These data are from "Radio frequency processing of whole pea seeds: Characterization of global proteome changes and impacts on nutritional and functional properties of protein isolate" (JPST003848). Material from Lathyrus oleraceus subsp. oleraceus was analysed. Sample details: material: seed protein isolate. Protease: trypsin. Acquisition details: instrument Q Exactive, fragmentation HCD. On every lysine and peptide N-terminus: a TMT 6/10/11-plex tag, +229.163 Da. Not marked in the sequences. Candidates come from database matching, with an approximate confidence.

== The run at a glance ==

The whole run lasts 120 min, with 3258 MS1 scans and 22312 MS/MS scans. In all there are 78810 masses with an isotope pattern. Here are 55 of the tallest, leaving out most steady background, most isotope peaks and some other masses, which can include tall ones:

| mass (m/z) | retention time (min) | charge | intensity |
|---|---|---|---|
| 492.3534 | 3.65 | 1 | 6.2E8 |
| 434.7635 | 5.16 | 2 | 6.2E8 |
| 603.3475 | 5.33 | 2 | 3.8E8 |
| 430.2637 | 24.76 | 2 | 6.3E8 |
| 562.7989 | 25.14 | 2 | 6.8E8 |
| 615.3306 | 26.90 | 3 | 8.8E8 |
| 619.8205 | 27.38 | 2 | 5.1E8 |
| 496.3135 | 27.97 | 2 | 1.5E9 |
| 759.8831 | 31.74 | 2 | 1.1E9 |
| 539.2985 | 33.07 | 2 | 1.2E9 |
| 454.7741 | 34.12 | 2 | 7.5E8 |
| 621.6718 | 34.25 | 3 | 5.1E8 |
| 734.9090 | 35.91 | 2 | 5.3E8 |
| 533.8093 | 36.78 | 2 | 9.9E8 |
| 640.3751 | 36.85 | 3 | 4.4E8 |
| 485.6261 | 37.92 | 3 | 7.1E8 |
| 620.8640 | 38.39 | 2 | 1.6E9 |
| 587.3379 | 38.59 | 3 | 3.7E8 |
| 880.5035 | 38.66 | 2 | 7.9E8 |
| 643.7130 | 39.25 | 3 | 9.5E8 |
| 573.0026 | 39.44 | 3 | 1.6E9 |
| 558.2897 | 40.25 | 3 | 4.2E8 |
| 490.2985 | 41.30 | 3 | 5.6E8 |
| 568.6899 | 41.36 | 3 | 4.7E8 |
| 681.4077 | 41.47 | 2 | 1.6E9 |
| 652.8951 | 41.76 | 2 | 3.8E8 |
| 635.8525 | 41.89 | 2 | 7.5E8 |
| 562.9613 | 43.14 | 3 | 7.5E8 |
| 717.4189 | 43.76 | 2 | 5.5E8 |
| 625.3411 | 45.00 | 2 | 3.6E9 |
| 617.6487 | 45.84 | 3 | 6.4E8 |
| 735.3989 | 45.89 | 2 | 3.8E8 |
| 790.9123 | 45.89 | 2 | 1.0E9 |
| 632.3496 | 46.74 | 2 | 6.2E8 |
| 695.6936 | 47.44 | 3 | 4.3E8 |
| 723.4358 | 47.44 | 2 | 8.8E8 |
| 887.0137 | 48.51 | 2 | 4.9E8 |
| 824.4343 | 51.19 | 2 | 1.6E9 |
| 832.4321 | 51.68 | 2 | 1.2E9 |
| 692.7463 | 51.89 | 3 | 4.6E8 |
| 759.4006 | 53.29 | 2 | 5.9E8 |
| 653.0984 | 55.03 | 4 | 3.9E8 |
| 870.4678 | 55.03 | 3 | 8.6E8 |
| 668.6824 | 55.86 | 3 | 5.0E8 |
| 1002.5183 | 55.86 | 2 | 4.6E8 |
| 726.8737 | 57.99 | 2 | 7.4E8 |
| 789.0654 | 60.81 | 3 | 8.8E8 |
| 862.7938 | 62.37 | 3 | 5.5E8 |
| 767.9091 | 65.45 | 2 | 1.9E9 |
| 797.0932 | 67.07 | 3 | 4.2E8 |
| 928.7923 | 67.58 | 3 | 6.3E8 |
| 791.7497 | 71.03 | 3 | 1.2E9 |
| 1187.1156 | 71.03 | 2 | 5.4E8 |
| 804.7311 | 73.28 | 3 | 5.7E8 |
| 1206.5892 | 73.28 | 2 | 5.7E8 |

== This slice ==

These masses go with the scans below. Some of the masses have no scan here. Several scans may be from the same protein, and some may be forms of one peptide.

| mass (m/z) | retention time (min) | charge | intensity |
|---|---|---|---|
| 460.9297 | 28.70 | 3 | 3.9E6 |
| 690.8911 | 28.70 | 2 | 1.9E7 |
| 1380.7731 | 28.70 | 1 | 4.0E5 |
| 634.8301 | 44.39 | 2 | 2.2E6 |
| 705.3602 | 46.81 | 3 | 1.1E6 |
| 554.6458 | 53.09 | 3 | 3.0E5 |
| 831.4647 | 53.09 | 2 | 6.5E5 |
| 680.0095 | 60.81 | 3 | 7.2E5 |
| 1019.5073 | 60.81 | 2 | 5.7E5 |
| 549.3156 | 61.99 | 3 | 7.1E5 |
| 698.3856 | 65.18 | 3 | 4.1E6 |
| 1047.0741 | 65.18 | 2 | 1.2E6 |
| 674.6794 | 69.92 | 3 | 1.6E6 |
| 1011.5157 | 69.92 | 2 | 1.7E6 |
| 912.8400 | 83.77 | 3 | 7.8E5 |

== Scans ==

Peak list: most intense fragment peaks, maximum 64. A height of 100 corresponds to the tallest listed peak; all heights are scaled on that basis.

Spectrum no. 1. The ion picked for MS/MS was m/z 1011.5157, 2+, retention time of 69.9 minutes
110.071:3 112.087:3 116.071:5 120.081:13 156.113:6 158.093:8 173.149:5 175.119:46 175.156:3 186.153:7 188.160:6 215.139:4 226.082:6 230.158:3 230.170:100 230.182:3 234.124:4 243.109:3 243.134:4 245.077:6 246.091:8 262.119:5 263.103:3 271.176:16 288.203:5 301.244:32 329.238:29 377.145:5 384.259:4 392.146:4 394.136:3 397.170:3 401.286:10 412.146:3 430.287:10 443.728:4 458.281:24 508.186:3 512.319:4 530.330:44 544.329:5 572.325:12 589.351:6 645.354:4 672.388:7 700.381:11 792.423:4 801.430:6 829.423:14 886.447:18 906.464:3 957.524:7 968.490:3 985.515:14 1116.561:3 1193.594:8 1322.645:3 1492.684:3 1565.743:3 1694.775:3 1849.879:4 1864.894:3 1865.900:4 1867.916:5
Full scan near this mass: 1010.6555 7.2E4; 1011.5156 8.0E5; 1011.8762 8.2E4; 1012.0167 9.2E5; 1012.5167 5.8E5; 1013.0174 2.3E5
Best match: VENQEGVMNFDEILR, almost certain
Protein: Pyruvate kinase (KIW84_011328, A0A9D4YNY4)
Ions assigned:
230.170: cleaved tag
175.119: y1
530.330: y4
301.244: a1
329.238: b1
458.281: b2
886.447: b6
271.176: y2-NH3
829.423: b5
985.515: b7
120.081: imm F
572.325: b3
700.381: b4
401.286: y3
430.287: a2
1193.594: y10
158.093: y1-NH3
246.091: internal MN
957.524: a7
672.388: a4
245.077: internal DE
801.430: a5
288.203: y2
262.119: internal NF
544.329: a3
377.145: internal NFD
512.319: y4-H2O
392.146: internal FDE
243.134: internal EI
384.259: y3-NH3
234.124: internal NF-CO
215.139: internal EI-CO
645.354: y5
792.423: y6
968.490: b7-NH3
263.103: internal FD
906.464: y7
1116.561: b8
243.109: internal NQ
1322.645: y11
1492.684: b11
508.186: internal MNFD
112.087: imm R-NH3

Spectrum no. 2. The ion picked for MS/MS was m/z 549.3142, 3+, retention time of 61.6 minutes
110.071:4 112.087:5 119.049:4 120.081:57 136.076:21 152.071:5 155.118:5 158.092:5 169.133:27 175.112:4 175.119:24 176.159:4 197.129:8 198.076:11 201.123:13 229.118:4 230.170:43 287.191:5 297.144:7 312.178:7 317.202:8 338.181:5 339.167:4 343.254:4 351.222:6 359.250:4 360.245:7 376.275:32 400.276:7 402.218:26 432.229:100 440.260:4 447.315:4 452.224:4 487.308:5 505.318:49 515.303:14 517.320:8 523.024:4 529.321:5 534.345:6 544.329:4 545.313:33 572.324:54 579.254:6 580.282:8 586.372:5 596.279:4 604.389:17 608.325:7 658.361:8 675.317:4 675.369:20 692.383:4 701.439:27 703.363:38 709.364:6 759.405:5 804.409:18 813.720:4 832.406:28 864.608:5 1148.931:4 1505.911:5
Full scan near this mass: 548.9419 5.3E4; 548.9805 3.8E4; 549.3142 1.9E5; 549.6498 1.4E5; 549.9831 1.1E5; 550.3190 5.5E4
Best match: GDLGMEIPVEK, almost certain
Protein: Pyruvate kinase (KIW84_011328, A0A9D4YNY4)
Ions assigned:
572.324: b4
505.318: y2
230.170: cleaved tag
703.363: b5
376.275: y1
832.406: b6
701.439: y4
402.218: b2
675.369: a5
804.409: a6
604.389: y3
515.303: b3
351.222: y4(2+)
586.372: y3-H2O
487.308: a3
287.191: b1
544.329: a4
359.250: y1-NH3

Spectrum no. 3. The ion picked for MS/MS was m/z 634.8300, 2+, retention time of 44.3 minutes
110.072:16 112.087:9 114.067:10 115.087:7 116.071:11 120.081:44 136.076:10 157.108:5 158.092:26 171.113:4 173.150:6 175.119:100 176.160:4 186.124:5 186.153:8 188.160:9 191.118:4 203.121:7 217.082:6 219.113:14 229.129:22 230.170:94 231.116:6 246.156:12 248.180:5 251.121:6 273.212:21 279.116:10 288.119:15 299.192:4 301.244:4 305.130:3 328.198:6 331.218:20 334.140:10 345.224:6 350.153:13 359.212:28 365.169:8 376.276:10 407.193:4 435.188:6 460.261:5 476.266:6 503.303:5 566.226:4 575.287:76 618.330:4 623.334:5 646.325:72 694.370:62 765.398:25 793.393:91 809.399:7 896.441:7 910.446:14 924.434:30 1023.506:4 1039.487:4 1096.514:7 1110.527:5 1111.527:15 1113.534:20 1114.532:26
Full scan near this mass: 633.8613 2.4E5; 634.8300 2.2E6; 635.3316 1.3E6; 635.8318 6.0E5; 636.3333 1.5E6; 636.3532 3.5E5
Best match: ETDAFMVAR, almost certain
Protein: Pyruvate kinase (KIW84_011328, A0A9D4YNY4)
Ions assigned:
175.119: y1
230.170: cleaved tag
793.393: b5
575.287: b3
646.325: b4
694.370: y6
120.081: imm F
924.434: b6
359.212: b1
158.092: y1-NH3
765.398: a5
229.129: y2-NH3
331.218: a1
288.119: internal TDA
219.113: internal AF
910.446: y8
350.153: internal AFM
246.156: y2
334.140: internal DAF
279.116: internal FM
112.087: imm R-NH3
896.441: a6
203.121: internal MV-CO
809.399: y7
476.266: y4
217.082: internal TD
328.198: y3-NH3
435.188: internal TDAF
251.121: internal FM-CO
345.224: y3
231.116: internal MV
623.334: y5
460.261: b2
157.108: y1-H2O
171.113: internal VA
618.330: a4
191.118: internal AF-CO
1023.506: b7

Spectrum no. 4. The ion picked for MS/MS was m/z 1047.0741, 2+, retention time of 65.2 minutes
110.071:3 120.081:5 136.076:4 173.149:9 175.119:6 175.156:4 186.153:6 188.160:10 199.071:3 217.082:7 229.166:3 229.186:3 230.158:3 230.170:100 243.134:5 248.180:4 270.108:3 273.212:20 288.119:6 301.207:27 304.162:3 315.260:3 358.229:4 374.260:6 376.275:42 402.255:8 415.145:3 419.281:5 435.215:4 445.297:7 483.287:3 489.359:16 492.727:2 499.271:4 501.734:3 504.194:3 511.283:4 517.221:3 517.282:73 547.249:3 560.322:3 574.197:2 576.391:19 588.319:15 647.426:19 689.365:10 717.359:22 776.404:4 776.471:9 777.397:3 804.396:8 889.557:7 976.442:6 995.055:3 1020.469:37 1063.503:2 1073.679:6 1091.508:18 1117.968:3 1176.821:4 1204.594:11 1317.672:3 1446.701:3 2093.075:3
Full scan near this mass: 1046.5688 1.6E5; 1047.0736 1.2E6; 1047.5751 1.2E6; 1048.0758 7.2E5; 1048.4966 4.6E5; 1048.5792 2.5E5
Best match: ATDAESTDAILEASLK, almost certain
Protein: Pyruvate kinase (KIW84_011328, A0A9D4YNY4)
Ions assigned:
230.170: cleaved tag
517.282: b3
376.275: y1
1020.469: b8
301.207: b1
717.359: b5
273.212: a1
576.391: y3
647.426: y4
1091.508: b9
489.359: y2
588.319: b4
1204.594: b10
689.365: a5
776.471: y5
402.255: b2
804.396: b6
889.557: y6
217.082: internal TD
288.119: internal TDA
374.260: a2
1073.679: y8
243.134: internal LE
499.271: b3-H2O
1317.672: b11
270.108: internal TDA-H2O
199.071: internal TD-H2O
560.322: a4
1063.503: a9

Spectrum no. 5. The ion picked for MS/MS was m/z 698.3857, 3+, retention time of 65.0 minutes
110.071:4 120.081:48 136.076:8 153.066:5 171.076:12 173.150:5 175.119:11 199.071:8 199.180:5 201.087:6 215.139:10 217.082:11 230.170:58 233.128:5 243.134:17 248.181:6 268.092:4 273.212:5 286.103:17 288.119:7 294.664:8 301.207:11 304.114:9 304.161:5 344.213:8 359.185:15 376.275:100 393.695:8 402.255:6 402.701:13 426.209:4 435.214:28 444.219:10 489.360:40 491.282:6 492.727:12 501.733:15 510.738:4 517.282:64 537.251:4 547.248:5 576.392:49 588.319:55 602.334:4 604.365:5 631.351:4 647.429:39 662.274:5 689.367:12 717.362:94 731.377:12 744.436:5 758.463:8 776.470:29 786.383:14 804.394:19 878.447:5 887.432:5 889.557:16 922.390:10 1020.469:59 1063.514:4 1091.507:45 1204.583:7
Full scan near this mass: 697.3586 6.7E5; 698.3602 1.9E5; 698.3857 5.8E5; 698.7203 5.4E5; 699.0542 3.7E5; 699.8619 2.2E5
Same neutral mass as scan 4, at another charge and at about the same time. The peaks in common include scan 4's b9, b10, y1, y2, y3, y4, y5 and y6.
Best match: ATDAESTDAILEASLK, almost certain
Protein: Pyruvate kinase (KIW84_011328, A0A9D4YNY4)
Ions assigned:
376.275: y1
717.362: b5
517.282: b3
1020.469: b8
230.170: cleaved tag
588.319: b4
576.392: y3
1091.507: b9
489.360: y2
647.429: y4
776.470: y5
804.394: b6
286.103: internal STD-H2O
243.134: internal LE
889.557: y6
786.383: b6-H2O
689.367: a5
217.082: internal TD
301.207: b1
215.139: internal LE-CO
304.114: internal STD
199.071: internal TD-H2O
758.463: y5-H2O
288.119: internal TDA
1204.583: b10
201.087: internal AE
402.255: b2
273.212: a1
887.432: b7-H2O
1063.514: a9

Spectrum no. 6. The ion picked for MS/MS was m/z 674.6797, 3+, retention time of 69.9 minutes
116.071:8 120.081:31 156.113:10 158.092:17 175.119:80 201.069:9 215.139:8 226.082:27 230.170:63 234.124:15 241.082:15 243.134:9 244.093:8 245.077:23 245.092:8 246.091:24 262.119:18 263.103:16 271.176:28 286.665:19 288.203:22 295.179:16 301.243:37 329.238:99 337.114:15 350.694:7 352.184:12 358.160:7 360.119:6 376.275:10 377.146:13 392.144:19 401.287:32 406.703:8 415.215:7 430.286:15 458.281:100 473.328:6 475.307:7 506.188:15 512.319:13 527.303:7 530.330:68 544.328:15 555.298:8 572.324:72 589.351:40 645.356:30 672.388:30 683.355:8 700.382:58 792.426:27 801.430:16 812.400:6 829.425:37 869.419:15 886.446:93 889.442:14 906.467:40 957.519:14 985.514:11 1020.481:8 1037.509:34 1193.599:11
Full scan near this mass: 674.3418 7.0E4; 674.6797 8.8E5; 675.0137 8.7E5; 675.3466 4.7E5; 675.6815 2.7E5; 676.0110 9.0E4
Same neutral mass as scan 1, in a different charge state and at about the same time. Recurring here: that scan's y1, y2, y3, y4, y5, y6, y7 and y10.
Best match: VENQEGVMNFDEILR, almost certain
Protein: Pyruvate kinase (KIW84_011328, A0A9D4YNY4)
Ions assigned:
458.281: b2
329.238: b1
886.446: b6
175.119: y1
572.324: b3
530.330: y4
230.170: cleaved tag
700.382: b4
906.467: y7
301.243: a1
829.425: b5
1037.509: y8
401.287: y3
120.081: imm F
645.356: y5
672.388: a4
271.176: y2-NH3
792.426: y6
226.082: internal EN-H2O
246.091: internal MN
245.077: internal DE
288.203: y2
392.144: internal FDE
262.119: internal NF
158.092: y1-NH3
801.430: a5
263.103: internal FD
506.188: internal NFDE
430.286: a2
234.124: internal NF-CO
869.419: b6-NH3
544.328: a3
957.519: a7
889.442: y7-NH3
377.146: internal NFD
512.319: y4-H2O
1193.599: y10
985.514: b7
243.134: internal EI
683.355: b4-NH3
215.139: internal EI-CO
1020.481: y8-NH3
555.298: b3-NH3
244.093: internal EN
358.160: internal DEI
812.400: b5-NH3

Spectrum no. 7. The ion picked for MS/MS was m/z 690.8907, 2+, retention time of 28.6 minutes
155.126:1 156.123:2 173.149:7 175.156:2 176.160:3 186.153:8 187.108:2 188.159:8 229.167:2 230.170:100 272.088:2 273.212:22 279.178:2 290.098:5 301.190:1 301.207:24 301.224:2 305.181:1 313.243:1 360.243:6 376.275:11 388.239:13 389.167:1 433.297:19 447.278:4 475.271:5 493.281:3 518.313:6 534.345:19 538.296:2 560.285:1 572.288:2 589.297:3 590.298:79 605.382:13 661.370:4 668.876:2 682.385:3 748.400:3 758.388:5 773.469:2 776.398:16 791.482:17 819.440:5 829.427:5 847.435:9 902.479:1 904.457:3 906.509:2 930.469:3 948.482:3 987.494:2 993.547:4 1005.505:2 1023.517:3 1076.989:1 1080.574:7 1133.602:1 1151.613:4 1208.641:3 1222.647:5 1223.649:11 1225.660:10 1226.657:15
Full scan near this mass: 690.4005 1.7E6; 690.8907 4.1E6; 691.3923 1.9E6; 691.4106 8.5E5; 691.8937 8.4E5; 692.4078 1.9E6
Best match: ASSDVSATGK, almost certain
Protein: Outer envelope pore protein 16-2, chloroplastic (KIW84_014402, A0A9D5GZ63)
Ions assigned:
230.170: cleaved tag
590.298: b4
301.207: b1
273.212: a1
534.345: y3
433.297: y2
791.482: y6
776.398: b6
388.239: b2
605.382: y4
376.275: y1
847.435: b7
1080.574: y9
360.243: a2
758.388: b6-H2O
475.271: b3
829.427: b7-H2O
290.098: internal SSD
819.440: a7
447.278: a3
993.547: y8
930.469: b8-H2O
748.400: a6
948.482: b8
906.509: y7
272.088: internal SSD-H2O
187.108: internal VS
572.288: b4-H2O
987.494: b9-H2O
1005.505: b9
773.469: y6-H2O
389.167: internal SSDV

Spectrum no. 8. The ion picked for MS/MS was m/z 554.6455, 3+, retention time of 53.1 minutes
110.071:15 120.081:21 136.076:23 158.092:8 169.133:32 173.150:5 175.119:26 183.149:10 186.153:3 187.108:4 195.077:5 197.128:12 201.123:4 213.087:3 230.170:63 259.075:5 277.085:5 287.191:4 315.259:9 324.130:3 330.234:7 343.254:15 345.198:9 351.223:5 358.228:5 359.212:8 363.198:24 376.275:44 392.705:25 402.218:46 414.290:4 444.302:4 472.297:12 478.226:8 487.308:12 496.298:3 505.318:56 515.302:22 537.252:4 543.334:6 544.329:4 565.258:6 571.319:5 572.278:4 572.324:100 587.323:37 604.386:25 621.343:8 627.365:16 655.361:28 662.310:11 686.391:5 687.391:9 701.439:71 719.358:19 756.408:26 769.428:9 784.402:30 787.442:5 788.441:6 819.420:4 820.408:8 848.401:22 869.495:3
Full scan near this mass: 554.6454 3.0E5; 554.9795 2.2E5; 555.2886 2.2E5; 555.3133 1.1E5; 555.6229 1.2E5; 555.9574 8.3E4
Against scan 2, this peptide measures about 15.99 Da heavier. Recurring here: that scan's b2, b3, b4, y1, y2, y3, y4 and y4(2+). Shifted by that mass: scan 2's b5 to 719.358, b6 to 848.401.
Best match: GDLGM(+15.99)EIPVEK, almost certain
Protein: Pyruvate kinase (KIW84_011328, A0A9D4YNY4)
Ions assigned:
572.324: b4
701.439: y4
230.170: cleaved tag
505.318: y2
402.218: b2
376.275: y1
169.133: internal PV-CO
784.402: b6-CH4SO
655.361: b5-CH4SO
604.386: y3
515.302: b3
848.401: b6
719.358: b5
197.128: internal PV
487.308: a3
820.408: a6
351.223: y4(2+)
259.075: internal M(+15.99)E-H2O
277.085: internal M(+15.99)E
287.191: b1
544.329: a4
Probable second peptide in the scan: IEDVTPIPSDSTR (3+), giving y1 175.119, y3 363.198, b2 472.297, y4 478.226, y5 565.258, b3 587.323, y6 662.310, b4 686.391, b5 787.442

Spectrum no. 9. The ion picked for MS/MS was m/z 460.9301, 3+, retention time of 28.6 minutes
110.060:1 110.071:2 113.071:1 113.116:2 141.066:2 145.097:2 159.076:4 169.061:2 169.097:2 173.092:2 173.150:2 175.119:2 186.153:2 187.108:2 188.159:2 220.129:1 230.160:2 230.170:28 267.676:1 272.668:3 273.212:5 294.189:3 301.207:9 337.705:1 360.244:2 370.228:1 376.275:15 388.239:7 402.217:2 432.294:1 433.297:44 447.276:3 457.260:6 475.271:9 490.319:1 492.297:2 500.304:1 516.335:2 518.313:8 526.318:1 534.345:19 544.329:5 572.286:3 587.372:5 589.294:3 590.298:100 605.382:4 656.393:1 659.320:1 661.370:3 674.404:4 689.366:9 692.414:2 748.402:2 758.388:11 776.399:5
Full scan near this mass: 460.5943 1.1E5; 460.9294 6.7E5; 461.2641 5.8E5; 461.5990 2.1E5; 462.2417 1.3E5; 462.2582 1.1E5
The same neutral mass as scan 7, at another charge and at about the same time. The peaks in common include scan 7's b2, b3, b4, b6, y1, y2, y3 and y4.
Best match: ASSDVSATGK, almost certain
Protein: Outer envelope pore protein 16-2, chloroplastic (KIW84_014402, A0A9D5GZ63)
Ions assigned:
590.298: b4
433.297: y2
230.170: cleaved tag
534.345: y3
376.275: y1
758.388: b6-H2O
301.207: b1
689.366: b5
475.271: b3
388.239: b2
457.260: b3-H2O
273.212: a1
776.399: b6
587.372: y4-H2O
605.382: y4
674.404: y5-H2O
159.076: internal SA
447.276: a3
572.286: b4-H2O
661.370: a5
294.189: y4-H2O(2+)
145.097: internal AT-CO
692.414: y5
748.402: a6
141.066: internal SA-H2O
173.092: internal AT
187.108: internal VS
516.335: y3-H2O
169.097: internal VS-H2O
360.244: a2
267.676: y3(2+)
370.228: b2-H2O
337.705: y5-H2O(2+)

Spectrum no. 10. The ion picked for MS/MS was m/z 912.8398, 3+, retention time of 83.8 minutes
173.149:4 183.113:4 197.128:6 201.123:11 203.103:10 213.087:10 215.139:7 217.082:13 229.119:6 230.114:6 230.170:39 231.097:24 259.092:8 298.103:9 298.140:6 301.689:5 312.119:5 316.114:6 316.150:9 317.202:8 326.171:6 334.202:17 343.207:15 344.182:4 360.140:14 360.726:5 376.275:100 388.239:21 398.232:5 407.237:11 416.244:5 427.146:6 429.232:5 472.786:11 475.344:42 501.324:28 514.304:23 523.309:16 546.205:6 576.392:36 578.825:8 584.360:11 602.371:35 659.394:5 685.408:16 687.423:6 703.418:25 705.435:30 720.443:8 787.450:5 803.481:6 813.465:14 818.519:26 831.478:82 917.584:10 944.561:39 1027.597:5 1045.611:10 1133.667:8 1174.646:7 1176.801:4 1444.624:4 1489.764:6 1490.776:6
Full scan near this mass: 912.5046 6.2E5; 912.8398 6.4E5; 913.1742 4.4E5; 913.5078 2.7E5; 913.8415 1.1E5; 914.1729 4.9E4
Best match: SALTTQITEEADISEVIETVK via the M+1 peak, almost certain
Protein: W2 domain-containing protein (KIW84_033421, A0A9D4XVS8)
Ions assigned:
376.275: y1
831.478: b6
475.344: y2
944.561: b7
230.170: cleaved tag
576.392: y3
602.371: b4
705.435: y4
501.324: b3
818.519: y5
703.418: b5
231.097: internal TE
388.239: b2
685.408: b5-H2O
813.465: b6-H2O
360.140: internal TEE
217.082: internal SE
201.123: internal IS
584.360: b4-H2O
1045.611: b8
917.584: y6
203.103: internal TT
213.087: internal TE-H2O
316.150: internal DIS
298.103: internal EAD-H2O
1133.667: y8
259.092: internal EE
317.202: b1
1174.646: b9
215.139: internal LT
316.114: internal EAD
687.423: y4-H2O
1490.776: b12 iso1
1489.764: b12
230.114: internal TQ
229.119: internal DI
197.128: internal LT-H2O
298.140: internal DIS-H2O
803.481: a6
326.171: internal ITE-H2O
1027.597: b8-H2O
429.232: internal ISEV
183.113: internal IS-H2O
344.182: internal ITE

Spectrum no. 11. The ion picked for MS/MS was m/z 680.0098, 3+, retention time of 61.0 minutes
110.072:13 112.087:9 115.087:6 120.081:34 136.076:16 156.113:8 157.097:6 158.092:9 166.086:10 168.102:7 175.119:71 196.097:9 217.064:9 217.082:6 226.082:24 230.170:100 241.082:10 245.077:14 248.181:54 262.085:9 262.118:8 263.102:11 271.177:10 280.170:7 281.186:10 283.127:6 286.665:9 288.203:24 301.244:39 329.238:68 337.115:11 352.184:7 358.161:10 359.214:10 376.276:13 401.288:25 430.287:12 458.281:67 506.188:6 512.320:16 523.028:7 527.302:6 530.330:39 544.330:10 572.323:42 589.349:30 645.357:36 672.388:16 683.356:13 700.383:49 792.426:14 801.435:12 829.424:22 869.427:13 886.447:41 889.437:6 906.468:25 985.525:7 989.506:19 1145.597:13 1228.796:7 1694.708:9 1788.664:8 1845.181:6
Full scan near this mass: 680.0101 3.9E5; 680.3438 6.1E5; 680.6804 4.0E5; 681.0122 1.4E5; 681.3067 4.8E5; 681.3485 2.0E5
Against scan 6, this peptide measures about 15.99 Da heavier. The peaks in common include that scan's b6, y1, y2, y3, y4, y5, y6 and y7.
Best match: VENQEGVM(+15.99)NFDEILR, almost certain
Protein: Pyruvate kinase (KIW84_011328, A0A9D4YNY4)
Ions assigned:
230.170: cleaved tag
175.119: y1
329.238: b1
458.281: b2
700.383: b4
572.323: b3
886.447: b6
301.244: a1
530.330: y4
645.357: y5
120.081: imm F
401.288: y3
906.468: y7
288.203: y2
829.424: b5
989.506: y8-CH4SO
672.388: a4
512.320: y4-H2O
792.426: y6
245.077: internal DE
683.356: b4-NH3
869.427: b6-NH3
1145.597: y10-CH4SO
430.287: a2
801.435: a5
263.102: internal FD
271.177: y2-NH3
358.161: internal DEI
544.330: a3
158.092: y1-NH3
112.087: imm R-NH3
262.085: internal M(+15.99)N
262.118: internal NF
889.437: y7-NH3
217.082: internal DE-CO
157.097: internal GV
506.188: internal NFDE

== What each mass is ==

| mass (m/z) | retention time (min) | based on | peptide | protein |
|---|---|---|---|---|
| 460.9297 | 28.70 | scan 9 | ASSDVSATGK | Outer envelope pore protein 16-2, chloroplastic (A0A9D5GZ63) |
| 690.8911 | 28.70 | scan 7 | ASSDVSATGK | Outer envelope pore protein 16-2, chloroplastic (A0A9D5GZ63) |
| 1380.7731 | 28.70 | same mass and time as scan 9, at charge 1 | ASSDVSATGK | Outer envelope pore protein 16-2, chloroplastic (A0A9D5GZ63) |
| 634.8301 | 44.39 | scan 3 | ETDAFMVAR | Pyruvate kinase (A0A9D4YNY4) |
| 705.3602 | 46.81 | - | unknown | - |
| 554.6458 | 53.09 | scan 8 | GDLGM(+15.99)EIPVEK | Pyruvate kinase (A0A9D4YNY4) |
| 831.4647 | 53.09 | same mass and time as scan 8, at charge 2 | GDLGM(+15.99)EIPVEK | Pyruvate kinase (A0A9D4YNY4) |
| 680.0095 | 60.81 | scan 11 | VENQEGVM(+15.99)NFDEILR | Pyruvate kinase (A0A9D4YNY4) |
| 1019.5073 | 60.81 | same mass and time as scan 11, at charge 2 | VENQEGVM(+15.99)NFDEILR | Pyruvate kinase (A0A9D4YNY4) |
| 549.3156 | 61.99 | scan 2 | GDLGMEIPVEK | Pyruvate kinase (A0A9D4YNY4) |
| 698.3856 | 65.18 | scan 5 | ATDAESTDAILEASLK | Pyruvate kinase (A0A9D4YNY4) |
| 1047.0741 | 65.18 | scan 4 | ATDAESTDAILEASLK | Pyruvate kinase (A0A9D4YNY4) |
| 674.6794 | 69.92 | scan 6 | VENQEGVMNFDEILR | Pyruvate kinase (A0A9D4YNY4) |
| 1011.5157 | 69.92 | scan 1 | VENQEGVMNFDEILR | Pyruvate kinase (A0A9D4YNY4) |
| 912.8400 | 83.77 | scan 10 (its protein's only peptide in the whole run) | SALTTQITEEADISEVIETVK via the M+1 peak | W2 domain-containing protein (A0A9D4XVS8) (rests on one peptide) |

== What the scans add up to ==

- Scans 1, 2, 3, 4, 5, 6, 8 and 11: 4 peptides of Pyruvate kinase (KIW84_011328, A0A9D4YNY4). These scans cover residues 241-275 and 463-478 of its 510 residues.